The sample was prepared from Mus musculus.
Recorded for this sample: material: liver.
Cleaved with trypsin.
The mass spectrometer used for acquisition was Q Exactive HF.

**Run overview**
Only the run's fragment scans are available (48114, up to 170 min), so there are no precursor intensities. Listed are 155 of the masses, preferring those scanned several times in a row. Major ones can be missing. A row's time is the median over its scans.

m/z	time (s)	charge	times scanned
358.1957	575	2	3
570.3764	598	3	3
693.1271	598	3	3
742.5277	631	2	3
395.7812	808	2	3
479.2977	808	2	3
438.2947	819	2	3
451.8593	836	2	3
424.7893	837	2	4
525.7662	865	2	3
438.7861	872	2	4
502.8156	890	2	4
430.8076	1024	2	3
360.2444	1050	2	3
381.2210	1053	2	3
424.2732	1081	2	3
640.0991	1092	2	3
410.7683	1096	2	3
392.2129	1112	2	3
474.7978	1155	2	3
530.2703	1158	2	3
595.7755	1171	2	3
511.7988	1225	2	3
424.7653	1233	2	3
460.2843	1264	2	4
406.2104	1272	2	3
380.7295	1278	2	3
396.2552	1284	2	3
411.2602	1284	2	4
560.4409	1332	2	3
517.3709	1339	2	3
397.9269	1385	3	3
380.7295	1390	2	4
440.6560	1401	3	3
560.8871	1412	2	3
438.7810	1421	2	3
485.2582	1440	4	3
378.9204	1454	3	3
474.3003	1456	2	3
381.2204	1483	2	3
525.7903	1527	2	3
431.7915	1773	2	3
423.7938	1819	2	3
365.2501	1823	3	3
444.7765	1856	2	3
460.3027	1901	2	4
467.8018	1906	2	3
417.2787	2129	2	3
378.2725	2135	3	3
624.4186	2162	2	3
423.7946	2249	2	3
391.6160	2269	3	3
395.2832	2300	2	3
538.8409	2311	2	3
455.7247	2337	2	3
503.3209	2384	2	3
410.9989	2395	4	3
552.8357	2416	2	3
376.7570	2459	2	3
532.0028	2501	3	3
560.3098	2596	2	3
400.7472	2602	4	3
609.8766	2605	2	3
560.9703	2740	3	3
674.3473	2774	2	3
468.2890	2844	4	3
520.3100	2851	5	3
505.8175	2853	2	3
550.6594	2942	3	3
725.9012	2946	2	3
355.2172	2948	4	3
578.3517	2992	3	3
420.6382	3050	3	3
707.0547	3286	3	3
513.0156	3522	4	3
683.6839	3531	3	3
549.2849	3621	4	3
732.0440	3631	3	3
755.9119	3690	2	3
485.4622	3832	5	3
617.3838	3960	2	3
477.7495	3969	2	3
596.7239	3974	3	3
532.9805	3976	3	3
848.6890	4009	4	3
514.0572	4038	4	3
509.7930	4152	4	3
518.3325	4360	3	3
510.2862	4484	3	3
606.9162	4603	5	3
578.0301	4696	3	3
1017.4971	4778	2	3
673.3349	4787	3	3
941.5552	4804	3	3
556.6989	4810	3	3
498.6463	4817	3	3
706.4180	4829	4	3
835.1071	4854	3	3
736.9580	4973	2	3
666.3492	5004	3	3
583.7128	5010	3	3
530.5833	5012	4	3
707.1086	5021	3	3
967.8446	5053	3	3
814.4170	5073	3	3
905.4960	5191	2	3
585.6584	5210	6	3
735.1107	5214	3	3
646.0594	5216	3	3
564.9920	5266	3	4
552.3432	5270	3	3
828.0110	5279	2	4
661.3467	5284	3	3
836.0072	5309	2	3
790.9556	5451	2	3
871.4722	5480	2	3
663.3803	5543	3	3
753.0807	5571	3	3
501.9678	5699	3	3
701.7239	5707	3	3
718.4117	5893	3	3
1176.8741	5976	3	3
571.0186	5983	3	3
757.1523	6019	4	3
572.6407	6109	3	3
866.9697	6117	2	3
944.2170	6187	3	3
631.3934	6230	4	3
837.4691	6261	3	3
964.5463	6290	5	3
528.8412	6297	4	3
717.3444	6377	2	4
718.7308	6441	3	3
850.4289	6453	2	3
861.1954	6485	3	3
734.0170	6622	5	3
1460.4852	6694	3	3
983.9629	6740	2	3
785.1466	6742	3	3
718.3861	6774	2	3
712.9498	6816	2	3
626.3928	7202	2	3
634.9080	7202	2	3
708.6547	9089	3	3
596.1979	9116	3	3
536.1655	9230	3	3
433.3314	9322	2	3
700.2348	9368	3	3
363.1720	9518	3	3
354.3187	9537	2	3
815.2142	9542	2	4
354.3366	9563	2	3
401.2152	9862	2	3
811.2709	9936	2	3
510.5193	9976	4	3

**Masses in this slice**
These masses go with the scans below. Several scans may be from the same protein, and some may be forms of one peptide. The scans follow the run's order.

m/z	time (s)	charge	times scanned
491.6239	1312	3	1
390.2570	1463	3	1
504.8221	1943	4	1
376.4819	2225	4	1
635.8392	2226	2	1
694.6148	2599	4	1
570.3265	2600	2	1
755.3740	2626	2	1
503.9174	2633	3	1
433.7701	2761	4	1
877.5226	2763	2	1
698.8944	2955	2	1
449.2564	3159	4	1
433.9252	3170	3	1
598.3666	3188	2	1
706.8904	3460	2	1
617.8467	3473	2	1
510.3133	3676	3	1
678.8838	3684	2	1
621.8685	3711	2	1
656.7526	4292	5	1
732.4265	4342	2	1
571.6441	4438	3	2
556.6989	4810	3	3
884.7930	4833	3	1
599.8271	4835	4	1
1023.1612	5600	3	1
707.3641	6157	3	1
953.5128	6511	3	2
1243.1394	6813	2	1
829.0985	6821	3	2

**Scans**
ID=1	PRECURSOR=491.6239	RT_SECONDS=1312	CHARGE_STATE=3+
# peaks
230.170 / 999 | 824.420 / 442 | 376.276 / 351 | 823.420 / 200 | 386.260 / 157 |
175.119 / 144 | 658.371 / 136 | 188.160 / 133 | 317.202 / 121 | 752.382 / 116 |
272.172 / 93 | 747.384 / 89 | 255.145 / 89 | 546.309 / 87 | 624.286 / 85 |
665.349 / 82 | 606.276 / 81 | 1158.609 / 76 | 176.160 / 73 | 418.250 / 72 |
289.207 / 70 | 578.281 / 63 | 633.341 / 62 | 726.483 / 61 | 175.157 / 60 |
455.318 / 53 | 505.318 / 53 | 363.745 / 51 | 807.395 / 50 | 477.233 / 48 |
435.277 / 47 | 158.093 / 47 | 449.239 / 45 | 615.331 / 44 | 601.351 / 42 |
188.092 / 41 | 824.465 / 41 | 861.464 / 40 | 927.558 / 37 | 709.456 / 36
Fragment ions:
- 175.119: y1
- 272.172: y2
- 726.483: y4
- 363.745: y4++
- 927.558: y6
- 317.202: b1
- 418.250: b2
- 546.309: b3
- 633.341: b4
- 747.384: b5
- 601.351: b7++
- 158.093: y1-NH3
- 255.145: y2-NH3
- 709.456: y4-NH3
- 615.331: b4-H2O
- 289.207: a1
- 230.170: whole tag
Best match: (tmt)-STQSNPK(tmt)PR
Confidence in the match: almost certain, 99%

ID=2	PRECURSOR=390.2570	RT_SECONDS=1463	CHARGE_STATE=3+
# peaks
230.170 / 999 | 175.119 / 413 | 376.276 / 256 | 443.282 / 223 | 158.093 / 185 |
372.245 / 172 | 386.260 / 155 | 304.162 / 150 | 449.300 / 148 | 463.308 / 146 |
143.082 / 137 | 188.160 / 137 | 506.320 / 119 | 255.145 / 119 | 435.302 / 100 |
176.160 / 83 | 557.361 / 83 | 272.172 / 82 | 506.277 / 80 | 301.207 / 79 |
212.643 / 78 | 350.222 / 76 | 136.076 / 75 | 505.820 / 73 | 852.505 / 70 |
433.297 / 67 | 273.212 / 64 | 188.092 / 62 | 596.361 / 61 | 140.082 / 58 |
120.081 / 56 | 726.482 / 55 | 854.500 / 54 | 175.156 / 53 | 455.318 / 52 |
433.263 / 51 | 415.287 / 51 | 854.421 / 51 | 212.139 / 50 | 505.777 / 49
Fragment ions:
- 175.119: y1
- 272.172: y2
- 726.482: y4
- 301.207: b1
- 372.245: b2
- 443.282: b3
- 449.300: b5++
- 158.093: y1-NH3
- 255.145: y2-NH3
- 273.212: a1
- 415.287: a3
- 230.170: whole tag
Best match: (tmt)-AAAPK(tmt)PR
Confidence in the match: almost certain, 98%

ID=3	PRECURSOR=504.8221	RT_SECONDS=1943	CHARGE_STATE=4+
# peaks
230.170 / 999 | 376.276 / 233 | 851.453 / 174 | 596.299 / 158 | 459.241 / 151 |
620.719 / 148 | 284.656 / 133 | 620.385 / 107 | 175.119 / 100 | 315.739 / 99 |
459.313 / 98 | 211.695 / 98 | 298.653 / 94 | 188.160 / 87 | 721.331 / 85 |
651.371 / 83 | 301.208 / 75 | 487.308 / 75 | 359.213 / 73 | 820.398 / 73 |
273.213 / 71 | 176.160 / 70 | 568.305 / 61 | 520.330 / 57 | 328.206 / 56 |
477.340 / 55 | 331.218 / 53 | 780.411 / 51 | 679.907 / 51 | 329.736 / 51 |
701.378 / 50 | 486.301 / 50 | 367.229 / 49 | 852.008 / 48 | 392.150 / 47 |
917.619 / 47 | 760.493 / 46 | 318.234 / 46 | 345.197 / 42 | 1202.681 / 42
Fragment ions:
- 376.276: y1
- 917.619: y4
- 459.313: y4++
- 679.907: y8++
- 301.208: b1
- 329.736: b2++
- 486.301: b5++
- 273.213: a1
- 230.170: whole tag
Best match: (tmt)-AK(tmt)PSEQPSK(tmt)K(tmt)
Confidence in the match: almost certain, 99%

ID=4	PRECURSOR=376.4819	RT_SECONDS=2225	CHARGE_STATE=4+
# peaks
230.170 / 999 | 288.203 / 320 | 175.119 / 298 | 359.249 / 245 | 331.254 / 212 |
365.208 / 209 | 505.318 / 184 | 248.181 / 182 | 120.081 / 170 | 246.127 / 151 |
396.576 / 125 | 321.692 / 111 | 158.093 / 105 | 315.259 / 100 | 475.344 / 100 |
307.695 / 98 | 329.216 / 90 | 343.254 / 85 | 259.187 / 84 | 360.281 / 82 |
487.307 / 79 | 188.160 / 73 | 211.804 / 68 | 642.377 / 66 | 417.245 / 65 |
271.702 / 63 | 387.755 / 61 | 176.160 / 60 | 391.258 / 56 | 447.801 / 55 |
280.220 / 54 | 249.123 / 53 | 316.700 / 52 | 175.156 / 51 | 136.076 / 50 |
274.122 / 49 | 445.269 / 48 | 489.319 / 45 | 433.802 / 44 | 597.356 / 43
Fragment ions:
- 175.119: y1
- 288.203: y2
- 417.245: y3
- 387.755: y4++
- 445.269: y5++
- 343.254: b1
- 307.695: b3++
- 365.208: b4++
- 158.093: y1-NH3
- 597.356: b3-NH3
- 315.259: a1
- 230.170: whole tag
Best match: (tmt)-LRDDK(tmt)ELR
Confidence in the match: almost certain, 99%

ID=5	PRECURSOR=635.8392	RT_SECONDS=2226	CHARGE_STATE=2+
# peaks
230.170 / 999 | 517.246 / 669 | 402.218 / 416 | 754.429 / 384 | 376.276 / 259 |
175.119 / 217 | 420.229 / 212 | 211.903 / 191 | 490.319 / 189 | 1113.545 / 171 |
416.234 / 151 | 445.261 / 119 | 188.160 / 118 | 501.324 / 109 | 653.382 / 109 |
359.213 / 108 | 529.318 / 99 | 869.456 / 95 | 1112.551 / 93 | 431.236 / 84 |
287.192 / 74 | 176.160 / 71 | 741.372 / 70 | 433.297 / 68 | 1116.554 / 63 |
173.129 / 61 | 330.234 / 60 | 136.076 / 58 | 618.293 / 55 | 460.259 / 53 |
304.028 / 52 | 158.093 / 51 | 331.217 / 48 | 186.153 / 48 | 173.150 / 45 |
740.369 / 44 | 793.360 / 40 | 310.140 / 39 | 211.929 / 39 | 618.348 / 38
Fragment ions:
- 376.276: y1
- 433.297: y2
- 490.319: y3
- 653.382: y4
- 754.429: y5
- 869.456: y6
- 287.192: b1
- 402.218: b2
- 517.246: b3
- 618.293: b4
- 136.076: immonium Y
- 230.170: whole tag
Best match: (tmt)-GDN(deam)TYGGK(tmt)
Confidence in the match: almost certain, 99%

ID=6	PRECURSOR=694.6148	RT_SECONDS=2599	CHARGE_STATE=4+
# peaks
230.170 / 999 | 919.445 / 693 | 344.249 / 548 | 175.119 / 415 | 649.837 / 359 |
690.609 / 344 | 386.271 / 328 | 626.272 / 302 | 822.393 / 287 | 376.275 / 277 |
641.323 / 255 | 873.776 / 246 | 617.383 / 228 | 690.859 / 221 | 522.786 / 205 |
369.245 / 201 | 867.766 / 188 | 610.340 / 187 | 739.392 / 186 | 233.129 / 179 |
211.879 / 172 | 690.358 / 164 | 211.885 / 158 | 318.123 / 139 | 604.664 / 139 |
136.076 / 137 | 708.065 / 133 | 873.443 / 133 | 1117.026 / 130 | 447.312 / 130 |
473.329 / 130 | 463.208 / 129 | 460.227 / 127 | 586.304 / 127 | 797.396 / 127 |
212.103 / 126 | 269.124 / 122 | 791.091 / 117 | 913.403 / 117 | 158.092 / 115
Fragment ions:
- 175.119: y1
- 463.208: y4
- 626.272: y5
- 822.393: y7
- 919.445: y8
- 460.227: y8++
- 739.392: y11++
- 797.396: y19+++
- 386.271: b1
- 649.837: b9++
- 158.092: y1-NH3
- 318.123: y2-NH3
- 641.323: b9-NH3++
- 690.358: precursor-NH3++++
- 136.076: immonium Y
- 230.170: whole tag
- 690.609: precursor-NH3++++ 13C
- 690.859: precursor-NH3++++ 13C2
Best match: (tmt)-RPMGQMRPDNSK(tmt)PPVYGAC(cam)R
Confidence in the match: highly likely, 90%

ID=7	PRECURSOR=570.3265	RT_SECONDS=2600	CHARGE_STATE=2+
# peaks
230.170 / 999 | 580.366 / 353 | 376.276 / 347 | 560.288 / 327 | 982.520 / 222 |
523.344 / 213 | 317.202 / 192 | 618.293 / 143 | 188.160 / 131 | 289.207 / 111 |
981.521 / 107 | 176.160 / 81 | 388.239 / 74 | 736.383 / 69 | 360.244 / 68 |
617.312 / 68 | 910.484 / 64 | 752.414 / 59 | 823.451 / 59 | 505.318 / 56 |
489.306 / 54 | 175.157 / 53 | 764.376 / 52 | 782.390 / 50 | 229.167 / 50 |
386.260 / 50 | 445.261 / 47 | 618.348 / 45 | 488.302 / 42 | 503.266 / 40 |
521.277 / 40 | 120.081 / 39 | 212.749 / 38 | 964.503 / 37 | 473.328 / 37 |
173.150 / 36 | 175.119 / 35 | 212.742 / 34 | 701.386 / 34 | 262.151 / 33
Fragment ions:
- 376.276: y1
- 523.344: y2
- 580.366: y3
- 752.414: y5
- 823.451: y6
- 317.202: b1
- 388.239: b2
- 445.261: b3
- 560.288: b4
- 617.312: b5
- 764.376: b6
- 289.207: a1
- 360.244: a2
- 736.383: a6
- 120.081: immonium F
- 230.170: whole tag
Best match: (tmt)-SAGDGFK(tmt)
Confidence in the match: almost certain, 99%

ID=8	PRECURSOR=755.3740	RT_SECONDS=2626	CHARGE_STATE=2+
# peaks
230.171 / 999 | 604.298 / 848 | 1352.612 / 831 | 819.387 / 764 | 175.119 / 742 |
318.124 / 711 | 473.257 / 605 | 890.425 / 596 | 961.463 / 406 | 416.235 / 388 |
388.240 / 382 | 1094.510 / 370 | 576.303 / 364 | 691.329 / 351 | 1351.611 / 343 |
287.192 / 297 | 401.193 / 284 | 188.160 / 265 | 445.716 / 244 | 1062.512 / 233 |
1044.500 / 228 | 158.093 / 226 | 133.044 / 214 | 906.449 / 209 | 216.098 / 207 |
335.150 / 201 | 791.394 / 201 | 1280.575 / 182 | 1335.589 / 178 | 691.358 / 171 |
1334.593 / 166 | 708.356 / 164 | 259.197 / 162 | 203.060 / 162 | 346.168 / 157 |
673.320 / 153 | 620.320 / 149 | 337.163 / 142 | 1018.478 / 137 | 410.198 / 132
Fragment ions:
- 175.119: y1
- 335.150: y2
- 620.320: y5
- 691.358: y6
- 906.449: y8
- 1094.510: y10
- 287.192: b1
- 416.235: b2
- 473.257: b3
- 604.298: b4
- 691.329: b5
- 819.387: b6
- 890.425: b7
- 961.463: b8
- 1062.512: b9
- 158.093: y1-NH3
- 318.124: y2-NH3
- 673.320: b5-H2O
- 1044.500: b9-H2O
- 259.197: a1
- 388.240: a2
- 576.303: a4
- 791.394: a6
- 216.098: internal SQ
- 133.044: immonium C(cam)
- 230.171: whole tag
Best match: (tmt)-GEGMSQAATIC(cam)R
Confidence in the match: almost certain, 99%

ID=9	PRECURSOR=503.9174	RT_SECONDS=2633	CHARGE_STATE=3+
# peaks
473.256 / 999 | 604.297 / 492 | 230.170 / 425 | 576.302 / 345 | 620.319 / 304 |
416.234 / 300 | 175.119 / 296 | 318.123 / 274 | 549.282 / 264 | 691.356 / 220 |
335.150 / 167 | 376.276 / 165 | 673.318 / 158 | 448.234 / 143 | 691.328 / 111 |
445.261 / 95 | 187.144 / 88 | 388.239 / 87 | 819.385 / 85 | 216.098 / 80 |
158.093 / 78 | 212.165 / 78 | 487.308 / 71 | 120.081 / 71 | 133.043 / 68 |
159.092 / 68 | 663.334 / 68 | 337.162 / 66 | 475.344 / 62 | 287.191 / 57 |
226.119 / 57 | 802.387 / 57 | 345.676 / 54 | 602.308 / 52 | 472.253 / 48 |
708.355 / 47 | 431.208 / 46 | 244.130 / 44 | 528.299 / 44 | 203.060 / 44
Same neutral mass as scan 8, at another charge and at about the same time. The peaks in common include that scan's b3, b4, b5, b6, y1, y2, y5 and y6.
Fragment ions:
- 175.119: y1
- 335.150: y2
- 448.234: y3
- 549.282: y4
- 620.319: y5
- 691.356: y6
- 287.191: b1
- 416.234: b2
- 473.256: b3
- 604.297: b4
- 691.328: b5
- 819.385: b6
- 158.093: y1-NH3
- 318.123: y2-NH3
- 431.208: y3-NH3
- 602.308: y5-H2O
- 802.387: y7-NH3
- 673.318: b5-H2O
- 388.239: a2
- 445.261: a3
- 576.302: a4
- 663.334: a5
- 216.098: internal SQ
- 226.119: internal AAT-H2O
- 244.130: internal AAT
- 133.043: immonium C(cam)
- 230.170: whole tag
Best match: (tmt)-GEGMSQAATIC(cam)R
Confidence in the match: almost certain, 99%

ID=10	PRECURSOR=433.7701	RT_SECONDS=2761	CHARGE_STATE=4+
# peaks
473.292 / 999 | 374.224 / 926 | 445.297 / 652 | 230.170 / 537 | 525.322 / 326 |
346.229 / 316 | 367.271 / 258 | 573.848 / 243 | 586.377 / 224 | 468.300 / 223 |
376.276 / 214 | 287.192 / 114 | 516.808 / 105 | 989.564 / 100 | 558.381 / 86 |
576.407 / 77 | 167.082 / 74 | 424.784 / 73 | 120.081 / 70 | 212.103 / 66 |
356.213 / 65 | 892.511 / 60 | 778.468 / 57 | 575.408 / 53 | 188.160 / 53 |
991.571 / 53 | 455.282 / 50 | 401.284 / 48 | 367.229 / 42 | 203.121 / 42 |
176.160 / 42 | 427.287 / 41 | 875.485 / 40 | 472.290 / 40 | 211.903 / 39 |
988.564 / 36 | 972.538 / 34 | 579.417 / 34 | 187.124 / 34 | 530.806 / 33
Fragment ions:
- 376.276: y1
- 367.271: y2++
- 424.784: y3++
- 468.300: y4++
- 525.322: y5++
- 573.848: y6++
- 287.192: b1
- 374.224: b2
- 473.292: b3
- 586.377: b4
- 516.808: y5-NH3++
- 356.213: b2-H2O
- 455.282: b3-H2O
- 346.229: a2
- 445.297: a3
- 558.381: a4
- 212.103: internal PN
- 230.170: whole tag
Best match: (tmt)-GSVLPNSDK(tmt)K(tmt)
Confidence in the match: almost certain, 99%

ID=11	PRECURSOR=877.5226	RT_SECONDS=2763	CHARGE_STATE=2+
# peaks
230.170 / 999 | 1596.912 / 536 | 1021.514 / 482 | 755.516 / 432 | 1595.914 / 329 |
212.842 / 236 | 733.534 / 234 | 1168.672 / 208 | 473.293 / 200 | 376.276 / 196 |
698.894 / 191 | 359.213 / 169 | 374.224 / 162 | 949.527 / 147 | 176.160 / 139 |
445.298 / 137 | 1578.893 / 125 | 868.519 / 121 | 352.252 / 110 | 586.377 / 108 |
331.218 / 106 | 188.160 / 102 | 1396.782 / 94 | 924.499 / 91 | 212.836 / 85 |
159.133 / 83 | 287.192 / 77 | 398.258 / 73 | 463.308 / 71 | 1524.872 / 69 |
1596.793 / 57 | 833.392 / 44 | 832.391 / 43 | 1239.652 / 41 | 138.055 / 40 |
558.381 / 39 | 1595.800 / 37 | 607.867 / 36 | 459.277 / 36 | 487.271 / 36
Against scan 10, this peptide measures about 21.98 Da heavier. Recurring here: that scan's b1, b2, b3, b4 and y1.
Fragment ions:
- 376.276: y1
- 733.534: y2
- 1168.672: y6
- 287.192: b1
- 374.224: b2
- 473.293: b3
- 586.377: b4
- 1021.514: b8
- 445.298: a3
- 558.381: a4
- 868.519: precursor-H2O++
- 230.170: whole tag
Best match: (tmt)-GSVLPNSDK(tmt)K(tmt) plus a sodium ion in place of a proton (+21.982 Da), site not determined
Confidence in the match: highly likely, 90%

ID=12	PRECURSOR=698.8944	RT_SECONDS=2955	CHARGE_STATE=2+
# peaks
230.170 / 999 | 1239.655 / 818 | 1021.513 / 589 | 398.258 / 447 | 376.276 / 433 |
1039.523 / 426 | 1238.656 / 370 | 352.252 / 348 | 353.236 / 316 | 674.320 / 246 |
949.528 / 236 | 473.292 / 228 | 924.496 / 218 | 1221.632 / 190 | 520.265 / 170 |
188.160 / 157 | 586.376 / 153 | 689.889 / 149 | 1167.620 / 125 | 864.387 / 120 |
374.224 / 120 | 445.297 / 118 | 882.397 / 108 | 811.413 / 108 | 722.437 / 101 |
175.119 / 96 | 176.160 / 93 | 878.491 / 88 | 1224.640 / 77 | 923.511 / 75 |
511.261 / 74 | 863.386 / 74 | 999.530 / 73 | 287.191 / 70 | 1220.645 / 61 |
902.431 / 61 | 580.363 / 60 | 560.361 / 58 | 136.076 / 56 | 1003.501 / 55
Compared with scan 11, this peptide measures about 357.26 Da lighter. Recurring here: that scan's b1, b2, b3, b4, b8 and y1. Moved by the same mass: that scan's y6 to 811.413 (y5 here).
Fragment ions:
- 376.276: y1
- 811.413: y5
- 924.496: y6
- 287.191: b1
- 374.224: b2
- 473.292: b3
- 586.376: b4
- 1021.513: b8
- 1003.501: b8-H2O
- 445.297: a3
- 689.889: precursor-H2O++
- 230.170: whole tag
Best match: (tmt)-GSVLPNSDK(tmt) with a sodium ion in place of a proton (+21.982 Da); the site is not settled
Confidence in the match: highly likely, 90%

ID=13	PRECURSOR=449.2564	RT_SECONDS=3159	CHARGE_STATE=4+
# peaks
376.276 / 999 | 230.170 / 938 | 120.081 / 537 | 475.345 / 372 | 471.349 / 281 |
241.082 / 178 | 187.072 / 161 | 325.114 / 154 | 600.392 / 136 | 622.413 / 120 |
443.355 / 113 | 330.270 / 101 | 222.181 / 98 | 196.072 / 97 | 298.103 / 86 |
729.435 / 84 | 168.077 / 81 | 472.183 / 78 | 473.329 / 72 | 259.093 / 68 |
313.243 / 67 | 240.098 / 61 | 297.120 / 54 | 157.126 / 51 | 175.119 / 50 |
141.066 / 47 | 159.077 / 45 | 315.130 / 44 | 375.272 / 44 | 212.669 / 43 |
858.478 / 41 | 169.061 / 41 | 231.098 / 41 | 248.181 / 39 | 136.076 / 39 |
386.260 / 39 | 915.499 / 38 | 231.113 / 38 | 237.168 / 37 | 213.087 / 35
Fragment ions:
- 376.276: y1
- 475.345: y2
- 622.413: y3
- 471.349: b2
- 600.392: b3
- 729.435: b4
- 858.478: b5
- 915.499: b6
- 330.270: a1
- 443.355: a2
- 159.077: internal EG-CO
- 169.061: internal EG-H2O
- 187.072: internal EG
- 231.098: internal EE-CO
- 241.082: internal EE-H2O
- 259.093: internal EE
- 297.120: internal GEQ-H2O
- 315.130: internal GEQ
- 120.081: immonium F
- 230.170: whole tag
Best match: K(tmt)LEEEGEQFVK(tmt)
Confidence in the match: highly likely, 95%

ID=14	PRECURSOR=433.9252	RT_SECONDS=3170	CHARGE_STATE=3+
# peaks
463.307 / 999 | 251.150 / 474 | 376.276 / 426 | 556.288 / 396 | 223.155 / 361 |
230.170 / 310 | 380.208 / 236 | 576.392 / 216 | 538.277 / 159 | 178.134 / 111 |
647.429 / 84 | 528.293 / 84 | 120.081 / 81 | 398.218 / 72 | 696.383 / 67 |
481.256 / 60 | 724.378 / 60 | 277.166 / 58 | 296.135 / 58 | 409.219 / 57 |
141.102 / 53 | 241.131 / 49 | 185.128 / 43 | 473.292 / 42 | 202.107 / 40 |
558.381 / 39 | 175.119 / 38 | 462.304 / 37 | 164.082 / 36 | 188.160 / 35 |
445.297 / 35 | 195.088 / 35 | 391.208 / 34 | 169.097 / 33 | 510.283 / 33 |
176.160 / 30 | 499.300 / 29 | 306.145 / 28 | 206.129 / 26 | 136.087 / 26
Fragment ions:
- 376.276: y1
- 463.307: y2
- 576.392: y3
- 647.429: y4
- 251.150: b2
- 398.218: b3
- 556.288: b5
- 724.378: b7
- 445.297: y2-H2O
- 558.381: y3-H2O
- 380.208: b3-H2O
- 481.256: b4-H2O
- 241.131: b4-H2O++
- 538.277: b5-H2O
- 223.155: a2
- 528.293: a5
- 696.383: a7
- 141.102: internal PA-CO
- 169.097: internal PA
- 185.128: internal AL
- 306.145: internal FTG
- 120.081: immonium F
- 230.170: whole tag
Best match: HLFTGPALSK(tmt)
Confidence in the match: almost certain, 99%

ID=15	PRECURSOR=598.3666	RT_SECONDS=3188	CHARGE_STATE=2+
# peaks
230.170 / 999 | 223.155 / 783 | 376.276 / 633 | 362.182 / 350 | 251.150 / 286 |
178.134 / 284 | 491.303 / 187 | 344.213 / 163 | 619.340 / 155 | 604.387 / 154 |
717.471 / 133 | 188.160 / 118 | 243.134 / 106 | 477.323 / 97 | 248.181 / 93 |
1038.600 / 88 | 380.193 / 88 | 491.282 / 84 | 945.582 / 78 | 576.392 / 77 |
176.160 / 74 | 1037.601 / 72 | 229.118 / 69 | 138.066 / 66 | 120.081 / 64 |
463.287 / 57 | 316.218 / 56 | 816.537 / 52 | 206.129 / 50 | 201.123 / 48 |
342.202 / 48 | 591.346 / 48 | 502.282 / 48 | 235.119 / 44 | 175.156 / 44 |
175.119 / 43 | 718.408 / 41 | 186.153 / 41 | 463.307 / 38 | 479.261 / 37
Fragment ions:
- 376.276: y1
- 491.303: y2
- 604.387: y3
- 717.471: y4
- 816.537: y5
- 945.582: y6
- 251.150: b2
- 380.193: b3
- 479.261: b4
- 362.182: b3-H2O
- 344.213: b6-H2O++
- 223.155: a2
- 201.123: internal EV-CO
- 229.118: internal EV
- 243.134: internal IE
- 342.202: internal IEV
- 230.170: whole tag
Best match: HIEVLIDK(tmt)
Confidence in the match: almost certain, 99%

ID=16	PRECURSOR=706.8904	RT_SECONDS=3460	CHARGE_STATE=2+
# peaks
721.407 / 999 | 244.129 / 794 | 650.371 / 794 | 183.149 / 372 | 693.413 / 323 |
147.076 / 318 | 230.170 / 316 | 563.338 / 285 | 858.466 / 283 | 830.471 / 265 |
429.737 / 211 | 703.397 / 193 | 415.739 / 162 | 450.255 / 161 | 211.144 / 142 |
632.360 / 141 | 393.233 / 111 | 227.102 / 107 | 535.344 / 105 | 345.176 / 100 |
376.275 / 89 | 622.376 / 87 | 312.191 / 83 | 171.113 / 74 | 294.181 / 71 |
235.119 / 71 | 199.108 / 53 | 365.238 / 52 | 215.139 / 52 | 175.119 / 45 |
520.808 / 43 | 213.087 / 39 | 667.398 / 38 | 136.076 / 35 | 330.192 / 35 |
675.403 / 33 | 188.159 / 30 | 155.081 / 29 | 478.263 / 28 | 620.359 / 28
Fragment ions:
- 147.076: y1
- 244.129: y2
- 345.176: y3
- 393.233: b1
- 450.255: b2
- 563.338: b3
- 650.371: b4
- 721.407: b5
- 858.466: b6
- 429.737: b6++
- 478.263: b7++
- 227.102: y2-NH3
- 632.360: b4-H2O
- 703.397: b5-H2O
- 365.238: a1
- 535.344: a3
- 622.376: a4
- 693.413: a5
- 830.471: a6
- 171.113: internal GL
- 183.149: internal PI-CO
- 199.108: internal TP
- 211.144: internal PI
- 215.139: internal IT
- 235.119: internal HP
- 294.181: internal PIT-H2O
- 312.191: internal PIT
- 136.076: immonium Y
- 230.170: whole tag
Best match: (tmt)-YGLSAHPITPQ
Confidence in the match: almost certain, 99%

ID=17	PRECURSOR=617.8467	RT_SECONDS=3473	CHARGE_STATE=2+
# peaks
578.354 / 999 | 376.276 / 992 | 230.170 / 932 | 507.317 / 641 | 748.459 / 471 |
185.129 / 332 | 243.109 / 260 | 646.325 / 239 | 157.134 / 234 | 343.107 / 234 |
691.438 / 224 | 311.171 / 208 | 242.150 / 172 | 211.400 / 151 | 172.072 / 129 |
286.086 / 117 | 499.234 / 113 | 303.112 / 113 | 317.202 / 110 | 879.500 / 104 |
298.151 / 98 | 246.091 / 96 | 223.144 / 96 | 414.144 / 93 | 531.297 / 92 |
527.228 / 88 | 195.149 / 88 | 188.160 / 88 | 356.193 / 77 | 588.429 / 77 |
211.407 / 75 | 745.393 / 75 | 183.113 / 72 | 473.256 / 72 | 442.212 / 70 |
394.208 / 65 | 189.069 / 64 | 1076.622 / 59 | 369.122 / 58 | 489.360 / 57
Fragment ions:
- 376.276: y1
- 507.317: y2
- 578.354: y3
- 691.438: y4
- 748.459: y5
- 879.500: y6
- 185.129: b2
- 242.150: b3
- 356.193: b4
- 527.228: b6-NH3
- 157.134: a2
- 172.072: internal GN
- 189.069: internal MG
- 243.109: internal AGN
- 246.091: internal NM
- 303.112: internal GNM
- 230.170: whole tag
Best match: IAGNMGLAMK(tmt)
Confidence in the match: almost certain, 99%

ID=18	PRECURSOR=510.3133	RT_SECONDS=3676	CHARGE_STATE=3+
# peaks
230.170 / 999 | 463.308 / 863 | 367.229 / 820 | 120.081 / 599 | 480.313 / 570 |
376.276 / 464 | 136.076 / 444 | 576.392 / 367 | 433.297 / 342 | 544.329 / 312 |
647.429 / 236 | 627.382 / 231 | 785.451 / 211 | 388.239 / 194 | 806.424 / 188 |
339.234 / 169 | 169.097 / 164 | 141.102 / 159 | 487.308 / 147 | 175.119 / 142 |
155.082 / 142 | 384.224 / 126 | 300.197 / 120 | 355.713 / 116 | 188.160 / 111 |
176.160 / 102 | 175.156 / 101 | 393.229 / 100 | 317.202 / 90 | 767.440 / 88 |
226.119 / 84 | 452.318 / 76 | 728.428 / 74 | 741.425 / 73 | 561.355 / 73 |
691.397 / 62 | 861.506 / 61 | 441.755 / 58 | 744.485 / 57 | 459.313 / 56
Relative to scan 14, this peptide measures about 229.16 Da heavier. Recurring here: that scan's y1, y2, y3 and y4. Moved by the same mass: scan 14's b2 to 480.313, b3 to 627.382, b5 to 785.451.
Fragment ions:
- 376.276: y1
- 463.308: y2
- 576.392: y3
- 647.429: y4
- 744.485: y5
- 388.239: y9+++
- 367.229: b1
- 480.313: b2
- 627.382: b3
- 728.428: b4
- 785.451: b5
- 393.229: b5++
- 441.755: b6++
- 355.713: b4-H2O++
- 767.440: b5-H2O
- 384.224: b5-H2O++
- 339.234: a1
- 452.318: a2
- 141.102: internal PA-CO
- 155.082: internal GP
- 169.097: internal PA
- 226.119: internal GPA
- 120.081: immonium F
- 230.170: whole tag
Best match: (tmt)-HLFTGPALSK(tmt)
Confidence in the match: almost certain, 99%

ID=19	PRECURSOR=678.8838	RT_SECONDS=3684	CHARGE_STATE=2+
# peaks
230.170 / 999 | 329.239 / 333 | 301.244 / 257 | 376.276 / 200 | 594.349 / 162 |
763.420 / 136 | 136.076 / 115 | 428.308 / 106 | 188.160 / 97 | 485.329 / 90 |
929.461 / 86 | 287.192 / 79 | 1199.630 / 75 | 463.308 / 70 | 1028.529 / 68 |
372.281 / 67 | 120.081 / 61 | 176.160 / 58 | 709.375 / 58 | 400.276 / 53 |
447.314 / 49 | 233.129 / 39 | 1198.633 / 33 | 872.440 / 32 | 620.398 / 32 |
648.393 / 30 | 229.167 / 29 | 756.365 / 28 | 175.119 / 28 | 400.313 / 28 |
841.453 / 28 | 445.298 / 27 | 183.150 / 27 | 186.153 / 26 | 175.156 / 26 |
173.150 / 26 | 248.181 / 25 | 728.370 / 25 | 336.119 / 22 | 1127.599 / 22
Fragment ions:
- 376.276: y1
- 463.308: y2
- 594.349: y3
- 709.375: y4
- 872.440: y5
- 929.461: y6
- 1028.529: y7
- 329.239: b1
- 428.308: b2
- 485.329: b3
- 648.393: b4
- 763.420: b5
- 445.298: y2-H2O
- 301.244: a1
- 400.313: a2
- 620.398: a4
- 336.119: internal GYD
- 136.076: immonium Y
- 230.170: whole tag
Best match: (tmt)-VVGYDMSK(tmt)
Confidence in the match: almost certain, 99%

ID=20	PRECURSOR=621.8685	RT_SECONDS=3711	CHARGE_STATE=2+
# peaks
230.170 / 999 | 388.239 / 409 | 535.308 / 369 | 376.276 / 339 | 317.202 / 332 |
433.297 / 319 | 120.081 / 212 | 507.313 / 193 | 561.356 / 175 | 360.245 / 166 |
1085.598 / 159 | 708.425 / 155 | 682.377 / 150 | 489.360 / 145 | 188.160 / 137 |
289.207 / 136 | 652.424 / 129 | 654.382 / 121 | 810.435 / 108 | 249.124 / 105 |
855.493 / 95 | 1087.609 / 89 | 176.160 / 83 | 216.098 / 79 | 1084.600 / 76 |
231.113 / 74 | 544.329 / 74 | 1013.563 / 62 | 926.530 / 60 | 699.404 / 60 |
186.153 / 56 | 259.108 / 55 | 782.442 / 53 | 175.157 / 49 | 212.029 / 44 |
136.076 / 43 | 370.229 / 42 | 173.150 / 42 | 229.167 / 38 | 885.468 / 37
Fragment ions:
- 376.276: y1
- 433.297: y2
- 561.356: y3
- 708.425: y4
- 855.493: y5
- 926.530: y6
- 317.202: b1
- 388.239: b2
- 535.308: b3
- 682.377: b4
- 810.435: b5
- 544.329: y3-NH3
- 370.229: b2-H2O
- 289.207: a1
- 360.245: a2
- 507.313: a3
- 654.382: a4
- 782.442: a5
- 120.081: immonium F
- 230.170: whole tag
Best match: (tmt)-SAFFQGK(tmt)
Confidence in the match: almost certain, 99%

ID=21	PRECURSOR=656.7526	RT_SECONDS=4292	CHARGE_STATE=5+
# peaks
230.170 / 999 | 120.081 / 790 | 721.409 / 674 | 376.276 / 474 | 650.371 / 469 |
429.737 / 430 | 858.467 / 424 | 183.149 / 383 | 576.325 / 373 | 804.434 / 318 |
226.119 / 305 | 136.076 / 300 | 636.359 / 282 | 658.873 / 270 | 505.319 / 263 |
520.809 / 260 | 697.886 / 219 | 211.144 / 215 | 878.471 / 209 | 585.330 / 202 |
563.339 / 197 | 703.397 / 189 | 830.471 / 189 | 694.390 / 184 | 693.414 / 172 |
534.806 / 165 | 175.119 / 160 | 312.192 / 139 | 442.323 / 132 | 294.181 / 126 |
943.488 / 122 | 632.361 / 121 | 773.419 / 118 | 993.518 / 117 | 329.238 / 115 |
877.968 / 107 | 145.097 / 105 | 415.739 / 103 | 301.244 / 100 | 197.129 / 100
Relative to scan 16, this peptide measures about 1866.96 Da heavier. Recurring here: that scan's b3, b4, b5, b6 and b6++.
Fragment ions:
- 376.276: y1
- 505.319: y2
- 636.359: y3
- 773.419: y4
- 658.873: y7++
- 694.390: y8++
- 804.434: y10++
- 877.968: y11++
- 943.488: y12++
- 563.339: b3
- 650.371: b4
- 721.409: b5
- 858.467: b6
- 429.737: b6++
- 534.806: b8++
- 585.330: b9++
- 697.886: b11++
- 632.361: b4-H2O
- 703.397: b5-H2O
- 576.325: b9-H2O++
- 693.414: a5
- 830.471: a6
- 183.149: internal PI-CO
- 211.144: internal PI
- 226.119: internal PQ
- 294.181: internal PIT-H2O
- 312.192: internal PIT
- 120.081: immonium F
- 136.076: immonium Y
- 230.170: whole tag
- 878.471: y11++ 13C
Best match: (tmt)-YGLSAHPITPQMFGYAGK(tmt)EHMEK(tmt)
Confidence in the match: almost certain, 99%

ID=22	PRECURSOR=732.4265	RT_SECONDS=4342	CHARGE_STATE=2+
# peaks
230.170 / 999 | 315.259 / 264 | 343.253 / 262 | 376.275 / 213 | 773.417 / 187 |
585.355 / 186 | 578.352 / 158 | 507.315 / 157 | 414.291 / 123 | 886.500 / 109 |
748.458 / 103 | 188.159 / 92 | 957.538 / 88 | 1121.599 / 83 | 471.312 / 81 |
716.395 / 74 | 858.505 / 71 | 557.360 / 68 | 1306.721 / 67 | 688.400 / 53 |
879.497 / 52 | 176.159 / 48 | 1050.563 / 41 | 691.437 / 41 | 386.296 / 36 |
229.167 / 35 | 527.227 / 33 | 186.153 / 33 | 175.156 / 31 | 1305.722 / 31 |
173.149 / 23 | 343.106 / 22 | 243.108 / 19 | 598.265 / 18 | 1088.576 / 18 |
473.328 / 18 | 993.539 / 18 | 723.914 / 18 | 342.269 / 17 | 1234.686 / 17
Compared with scan 17, the neutral mass is about 229.16 Da heavier. Shared peaks include that scan's y1, y2, y3, y4, y5 and y6. Shifted by that mass: scan 17's b2 to 414.291, b3 to 471.312, b4 to 585.355.
Fragment ions:
- 376.275: y1
- 507.315: y2
- 578.352: y3
- 691.437: y4
- 748.458: y5
- 879.497: y6
- 993.539: y7
- 1050.563: y8
- 1121.599: y9
- 343.253: b1
- 414.291: b2
- 471.312: b3
- 585.355: b4
- 716.395: b5
- 773.417: b6
- 886.500: b7
- 957.538: b8
- 1088.576: b9
- 315.259: a1
- 386.296: a2
- 557.360: a4
- 688.400: a5
- 858.505: a7
- 723.914: precursor-NH3++
- 243.108: internal AGN
- 230.170: whole tag
Best match: (tmt)-IAGNMGLAMK(tmt)
Confidence in the match: almost certain, 99%

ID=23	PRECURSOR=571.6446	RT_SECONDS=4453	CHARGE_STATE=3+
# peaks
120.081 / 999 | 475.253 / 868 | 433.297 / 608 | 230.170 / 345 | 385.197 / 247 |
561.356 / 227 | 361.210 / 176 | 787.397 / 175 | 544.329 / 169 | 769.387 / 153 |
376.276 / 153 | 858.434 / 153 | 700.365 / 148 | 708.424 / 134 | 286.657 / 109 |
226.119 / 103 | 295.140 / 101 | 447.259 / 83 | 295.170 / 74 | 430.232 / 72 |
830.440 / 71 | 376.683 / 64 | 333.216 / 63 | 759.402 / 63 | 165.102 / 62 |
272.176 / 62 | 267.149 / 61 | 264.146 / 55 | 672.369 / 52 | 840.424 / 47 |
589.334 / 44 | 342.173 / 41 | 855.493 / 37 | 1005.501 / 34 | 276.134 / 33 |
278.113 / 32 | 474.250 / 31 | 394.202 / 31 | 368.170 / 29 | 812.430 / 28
Relative to scan 20, the neutral mass is about 470.19 Da heavier. The peaks in common include that scan's y1, y2, y3, y4 and y5. Moved by the same mass: scan 20's b1 to 787.397 (b5 here), b2 to 858.434 (b6 here), b3 to 1005.501 (b7 here).
Fragment ions:
- 376.276: y1
- 433.297: y2
- 561.356: y3
- 708.424: y4
- 855.493: y5
- 361.210: b1
- 475.253: b2
- 700.365: b4
- 787.397: b5
- 858.434: b6
- 1005.501: b7
- 544.329: y3-NH3
- 769.387: b5-H2O
- 840.424: b6-H2O
- 333.216: a1
- 447.259: a2
- 672.369: a4
- 759.402: a5
- 830.440: a6
- 226.119: internal PQ
- 276.134: internal FQ
- 120.081: immonium F
- 230.170: whole tag
Best match: (tmt)-MNPQSAFFQGK(tmt)
Confidence in the match: almost certain, 99%

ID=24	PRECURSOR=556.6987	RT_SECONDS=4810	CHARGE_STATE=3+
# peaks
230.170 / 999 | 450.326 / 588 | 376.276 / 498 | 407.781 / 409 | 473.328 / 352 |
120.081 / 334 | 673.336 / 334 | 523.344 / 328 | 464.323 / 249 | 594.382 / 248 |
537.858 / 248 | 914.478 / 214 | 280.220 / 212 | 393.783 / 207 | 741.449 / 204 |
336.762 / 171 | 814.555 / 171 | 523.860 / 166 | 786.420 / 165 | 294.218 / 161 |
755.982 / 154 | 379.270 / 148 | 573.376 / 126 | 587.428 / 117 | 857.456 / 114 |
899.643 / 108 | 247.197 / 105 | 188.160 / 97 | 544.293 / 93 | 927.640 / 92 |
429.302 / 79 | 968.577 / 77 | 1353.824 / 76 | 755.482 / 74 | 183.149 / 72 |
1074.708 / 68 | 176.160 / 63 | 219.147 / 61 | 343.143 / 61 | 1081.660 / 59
Fragment ions:
- 376.276: y1
- 523.344: y2
- 594.382: y3
- 741.449: y4
- 968.577: y7
- 1081.660: y8
- 587.428: b1
- 294.218: b1++
- 379.270: b3++
- 814.555: b4
- 407.781: b4++
- 927.640: b5
- 464.323: b5++
- 1074.708: b6
- 537.858: b6++
- 573.376: b7++
- 899.643: a5
- 120.081: immonium F
- 230.170: whole tag
Best match: (tmt)-K(tmt)IGGIFAFK(tmt)
Confidence in the match: almost certain, 99%

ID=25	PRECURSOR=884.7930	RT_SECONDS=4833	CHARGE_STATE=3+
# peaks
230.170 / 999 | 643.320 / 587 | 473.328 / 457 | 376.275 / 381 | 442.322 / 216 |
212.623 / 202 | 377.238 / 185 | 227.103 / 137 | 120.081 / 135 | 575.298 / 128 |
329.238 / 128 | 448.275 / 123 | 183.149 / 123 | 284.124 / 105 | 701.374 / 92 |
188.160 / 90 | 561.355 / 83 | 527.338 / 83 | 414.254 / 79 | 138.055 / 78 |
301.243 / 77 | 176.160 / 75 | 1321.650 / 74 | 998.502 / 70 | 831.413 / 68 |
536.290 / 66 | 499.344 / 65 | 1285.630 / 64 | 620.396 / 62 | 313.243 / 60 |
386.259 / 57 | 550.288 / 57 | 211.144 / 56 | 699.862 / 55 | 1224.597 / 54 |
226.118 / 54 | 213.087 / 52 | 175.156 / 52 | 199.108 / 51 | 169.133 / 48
Fragment ions:
- 376.275: y1
- 473.328: y2
- 620.396: y3
- 550.288: b8++
- 1285.630: b10
- 643.320: b10++
- 699.862: b11++
- 120.081: immonium F
- 230.170: whole tag
Best match: (tmt)-SRPQTGNEADLFDSGDIFPK(tmt)
Confidence in the match: highly likely, 90%
Looks chimeric with: (tmt)-FAPPEAPEPWSGVR/2 at m/z 884.97, with b2 448.275, y6 701.374, y9 998.502, y11 1224.597, y12 1321.650

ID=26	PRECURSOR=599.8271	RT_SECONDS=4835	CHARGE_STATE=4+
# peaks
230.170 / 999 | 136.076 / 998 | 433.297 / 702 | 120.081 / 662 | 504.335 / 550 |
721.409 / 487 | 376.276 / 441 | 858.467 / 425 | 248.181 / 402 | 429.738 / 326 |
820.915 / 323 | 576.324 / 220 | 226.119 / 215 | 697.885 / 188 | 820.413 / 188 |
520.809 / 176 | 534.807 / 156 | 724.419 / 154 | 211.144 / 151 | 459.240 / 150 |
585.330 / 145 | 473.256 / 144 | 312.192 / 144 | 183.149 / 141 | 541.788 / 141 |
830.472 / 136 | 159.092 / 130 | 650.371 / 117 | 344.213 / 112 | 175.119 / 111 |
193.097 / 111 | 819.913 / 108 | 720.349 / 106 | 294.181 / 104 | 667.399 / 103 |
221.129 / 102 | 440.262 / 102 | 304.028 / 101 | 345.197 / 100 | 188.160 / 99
Relative to scan 21, this peptide measures about 883.45 Da lighter. Shared peaks include that scan's b4, b5, b6, b6++, b8++, b9++, b11++ and y1.
Fragment ions:
- 376.276: y1
- 433.297: y2
- 504.335: y3
- 667.399: y4
- 724.419: y5
- 650.371: b4
- 721.409: b5
- 858.467: b6
- 429.738: b6++
- 534.807: b8++
- 585.330: b9++
- 697.885: b11++
- 576.324: b9-H2O++
- 830.472: a6
- 183.149: internal PI-CO
- 211.144: internal PI
- 226.119: internal PQ
- 294.181: internal PIT-H2O
- 312.192: internal PIT
- 120.081: immonium F
- 136.076: immonium Y
- 230.170: whole tag
Best match: (tmt)-YGLSAHPITPQMFGYAGK(tmt)
Confidence in the match: almost certain, 99%

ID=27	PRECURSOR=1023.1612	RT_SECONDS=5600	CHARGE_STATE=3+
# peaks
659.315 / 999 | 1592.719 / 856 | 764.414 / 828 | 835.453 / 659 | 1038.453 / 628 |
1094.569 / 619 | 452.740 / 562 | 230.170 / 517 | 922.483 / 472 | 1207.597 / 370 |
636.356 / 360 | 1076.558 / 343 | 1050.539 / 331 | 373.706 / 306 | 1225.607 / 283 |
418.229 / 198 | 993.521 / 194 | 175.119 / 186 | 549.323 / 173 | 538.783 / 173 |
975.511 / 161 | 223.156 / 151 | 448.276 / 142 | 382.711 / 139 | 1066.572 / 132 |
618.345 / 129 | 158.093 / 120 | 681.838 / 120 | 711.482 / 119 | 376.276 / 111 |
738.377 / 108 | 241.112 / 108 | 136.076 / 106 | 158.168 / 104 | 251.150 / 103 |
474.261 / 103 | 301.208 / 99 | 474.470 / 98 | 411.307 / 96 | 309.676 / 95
Fragment ions:
- 175.119: y1
- 659.315: y5
- 1038.453: y8
- 1592.719: y14
- 301.208: b1
- 448.276: b2
- 549.323: b3
- 636.356: b4
- 764.414: b5
- 835.453: b6
- 922.483: b7
- 993.521: b8
- 1094.569: b9
- 1225.607: b10
- 681.838: b11++
- 738.377: b12++
- 158.093: y1-NH3
- 618.345: b4-H2O
- 975.511: b8-H2O
- 1076.558: b9-H2O
- 1207.597: b10-H2O
- 1066.572: a9
- 223.156: internal HL-CO
- 251.150: internal HL
- 136.076: immonium Y
- 230.170: whole tag
Best match: (tmt)-AFTSQASATMHLPATIGDYTDFYSSR
Confidence in the match: almost certain, 99%

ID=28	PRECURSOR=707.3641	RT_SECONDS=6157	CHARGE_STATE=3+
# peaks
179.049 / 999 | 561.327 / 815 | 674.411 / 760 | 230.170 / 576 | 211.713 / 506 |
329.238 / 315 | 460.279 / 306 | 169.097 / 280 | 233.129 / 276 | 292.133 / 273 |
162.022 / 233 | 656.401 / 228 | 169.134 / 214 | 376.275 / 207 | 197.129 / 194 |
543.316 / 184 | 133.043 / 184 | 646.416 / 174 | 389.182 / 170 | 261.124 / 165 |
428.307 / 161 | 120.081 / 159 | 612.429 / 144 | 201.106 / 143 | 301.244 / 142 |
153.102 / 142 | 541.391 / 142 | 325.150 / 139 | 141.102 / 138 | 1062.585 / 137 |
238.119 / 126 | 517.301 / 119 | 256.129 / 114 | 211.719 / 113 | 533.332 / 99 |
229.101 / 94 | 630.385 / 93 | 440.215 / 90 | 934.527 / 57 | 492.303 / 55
Fragment ions:
- 179.049: y1
- 292.133: y2
- 329.238: b1
- 460.279: b2
- 561.327: b3
- 674.411: b4
- 934.527: b6
- 1062.585: b7
- 543.316: b3-H2O
- 656.401: b4-H2O
- 301.244: a1
- 533.332: a3
- 646.416: a4
- 141.102: internal PA-CO
- 169.097: internal PA
- 169.134: internal PV-CO
- 197.129: internal PV
- 201.106: internal PM-CO
- 229.101: internal PM
- 233.129: internal PY-CO
- 238.119: internal PAS-H2O
- 256.129: internal PAS
- 261.124: internal PY
- 389.182: internal PYQ
- 440.215: internal PASSP
- 133.043: immonium C(cam)
- 230.170: whole tag
Best match: (tmt)-VMTIPYQPMPASSPVIC(cam)
Confidence in the match: almost certain, 99%

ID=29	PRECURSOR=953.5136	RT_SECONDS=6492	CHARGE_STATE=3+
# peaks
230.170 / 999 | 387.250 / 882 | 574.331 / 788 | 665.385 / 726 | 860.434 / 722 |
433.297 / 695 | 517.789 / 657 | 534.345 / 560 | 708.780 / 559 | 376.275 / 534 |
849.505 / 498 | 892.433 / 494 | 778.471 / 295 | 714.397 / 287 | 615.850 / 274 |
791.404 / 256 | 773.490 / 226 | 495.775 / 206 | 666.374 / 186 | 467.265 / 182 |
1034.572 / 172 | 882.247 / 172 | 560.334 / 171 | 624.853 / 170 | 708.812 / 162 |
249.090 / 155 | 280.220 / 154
Fragment ions:
- 376.275: y1
- 433.297: y2
- 534.345: y3
- 665.385: y4
- 778.471: y5
- 849.505: y6
- 773.490: b3
- 387.250: b3++
- 467.265: b4++
- 1034.572: b5
- 517.789: b5++
- 574.331: b6++
- 624.853: b7++
- 791.404: b10++
- 892.433: b12++
- 615.850: b7-H2O++
- 249.090: internal TM(ox)
- 230.170: whole tag
Best match: (tmt)-K(tmt)ADC(cam)TITM(ox)ADSDLLALMTGK(tmt)
Confidence in the match: almost certain, 99%

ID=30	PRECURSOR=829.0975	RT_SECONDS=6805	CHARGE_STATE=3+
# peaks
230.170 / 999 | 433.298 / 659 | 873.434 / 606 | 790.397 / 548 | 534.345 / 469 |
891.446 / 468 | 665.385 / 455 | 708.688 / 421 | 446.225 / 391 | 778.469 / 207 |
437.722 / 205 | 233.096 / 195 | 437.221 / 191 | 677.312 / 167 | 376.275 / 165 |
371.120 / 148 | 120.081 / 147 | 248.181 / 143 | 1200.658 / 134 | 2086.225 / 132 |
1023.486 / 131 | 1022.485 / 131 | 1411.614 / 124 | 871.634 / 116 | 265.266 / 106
Compared with scan 29, the neutral mass is about 373.25 Da lighter. The peaks in common include that scan's y1, y2, y3, y4 and y5.
Fragment ions:
- 376.275: y1
- 433.298: y2
- 534.345: y3
- 665.385: y4
- 778.469: y5
- 677.312: b4
- 790.397: b5
- 891.446: b6
- 1022.485: b7
- 873.434: b6-H2O
- 233.096: internal TM
- 230.170: whole tag
- 1023.486: b7 13C
Best match: (tmt)-ADC(cam)TITMADSDLLALMTGK(tmt)
Confidence in the match: almost certain, 99%

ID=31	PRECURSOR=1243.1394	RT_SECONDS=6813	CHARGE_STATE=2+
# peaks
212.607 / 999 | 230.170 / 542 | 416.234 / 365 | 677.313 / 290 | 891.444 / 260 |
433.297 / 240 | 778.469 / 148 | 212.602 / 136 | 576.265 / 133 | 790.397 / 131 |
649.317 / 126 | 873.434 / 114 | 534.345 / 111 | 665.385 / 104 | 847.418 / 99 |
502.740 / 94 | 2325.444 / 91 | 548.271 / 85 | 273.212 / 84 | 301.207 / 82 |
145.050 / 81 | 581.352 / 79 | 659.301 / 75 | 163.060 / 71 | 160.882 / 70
Same neutral mass as scan 30, at another charge and at about the same time. Recurring here: scan 30's b4, b5, b6, y2, y3, y4 and y5.
Fragment ions:
- 433.297: y2
- 534.345: y3
- 665.385: y4
- 778.469: y5
- 301.207: b1
- 416.234: b2
- 576.265: b3
- 677.313: b4
- 790.397: b5
- 891.444: b6
- 659.301: b4-H2O
- 873.434: b6-H2O
- 273.212: a1
- 548.271: a3
- 649.317: a4
- 230.170: whole tag
Best match: (tmt)-ADC(cam)TITMADSDLLALMTGK(tmt)
Confidence in the match: almost certain, 99%

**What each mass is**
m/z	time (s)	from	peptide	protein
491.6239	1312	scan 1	(tmt)-STQSNPK(tmt)PR	Fah
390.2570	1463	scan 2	(tmt)-AAAPK(tmt)PR	Larp1
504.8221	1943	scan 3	(tmt)-AK(tmt)PSEQPSK(tmt)K(tmt)	Washc2
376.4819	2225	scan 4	(tmt)-LRDDK(tmt)ELR	Fah
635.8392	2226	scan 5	(tmt)-GDN(deam)TYGGK(tmt)	Scp2
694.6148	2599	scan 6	(tmt)-RPMGQMRPDNSK(tmt)PPVYGAC(cam)R	Fah
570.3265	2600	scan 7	(tmt)-SAGDGFK(tmt)	Scp2
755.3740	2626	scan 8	(tmt)-GEGMSQAATIC(cam)R	Fah
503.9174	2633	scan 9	(tmt)-GEGMSQAATIC(cam)R	Fah
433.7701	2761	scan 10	(tmt)-GSVLPNSDK(tmt)K(tmt)	Scp2
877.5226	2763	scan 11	(tmt)-GSVLPNSDK(tmt)K(tmt) + a sodium ion in place of a proton (+21.982 Da) (site open)	Scp2
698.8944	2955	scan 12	(tmt)-GSVLPNSDK(tmt), carrying a sodium ion in place of a proton (+21.982 Da) at an undetermined site	Scp2
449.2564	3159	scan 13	K(tmt)LEEEGEQFVK(tmt)	Scp2
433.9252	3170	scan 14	HLFTGPALSK(tmt)	Fah
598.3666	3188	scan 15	HIEVLIDK(tmt)	Scp2
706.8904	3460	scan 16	(tmt)-YGLSAHPITPQ	Scp2
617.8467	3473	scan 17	IAGNMGLAMK(tmt)	Scp2
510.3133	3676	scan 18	(tmt)-HLFTGPALSK(tmt)	Fah
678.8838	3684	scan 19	(tmt)-VVGYDMSK(tmt)	Scp2
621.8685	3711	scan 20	(tmt)-SAFFQGK(tmt)	Scp2
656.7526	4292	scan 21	(tmt)-YGLSAHPITPQMFGYAGK(tmt)EHMEK(tmt)	Scp2
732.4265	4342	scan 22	(tmt)-IAGNMGLAMK(tmt)	Scp2
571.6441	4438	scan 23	(tmt)-MNPQSAFFQGK(tmt)	Scp2
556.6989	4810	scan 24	(tmt)-K(tmt)IGGIFAFK(tmt)	Scp2
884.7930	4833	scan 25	(tmt)-SRPQTGNEADLFDSGDIFPK(tmt)	Washc2
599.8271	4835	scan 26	(tmt)-YGLSAHPITPQMFGYAGK(tmt)	Scp2
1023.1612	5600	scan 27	(tmt)-AFTSQASATMHLPATIGDYTDFYSSR	Fah
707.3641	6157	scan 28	(tmt)-VMTIPYQPMPASSPVIC(cam)	Pcbp1
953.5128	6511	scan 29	(tmt)-K(tmt)ADC(cam)TITM(ox)ADSDLLALMTGK(tmt)	Scp2
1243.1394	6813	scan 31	(tmt)-ADC(cam)TITMADSDLLALMTGK(tmt)	Scp2
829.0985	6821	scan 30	(tmt)-ADC(cam)TITMADSDLLALMTGK(tmt)	Scp2

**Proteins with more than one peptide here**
- Scans 1, 4, 6, 8, 9, 14, 18 and 27: 6 peptides of Fumarylacetoacetase (Fah, P35505). These scans cover residues 23-31, 48-57, 96-103, 106-131, 175-194 and 305-316 of its 419 residues.
- Scans 3 and 25: 2 peptides of WASH complex subunit 2 (Washc2, Q6PGL7). These scans cover residues 597-606 and 1114-1133 of its 1334 residues.
- Scans 5, 7, 10, 11, 12, 13, 15, 16, 17, 19, 20, 21, 22, 23, 24, 26, 29, 30 and 31: 16 peptides of Sterol carrier protein 2 (Scp2, P32020). These scans cover residues 143-173, 275-282, 334-341, 426-432, 443-462, 483-522 and 525-534 of its 547 residues.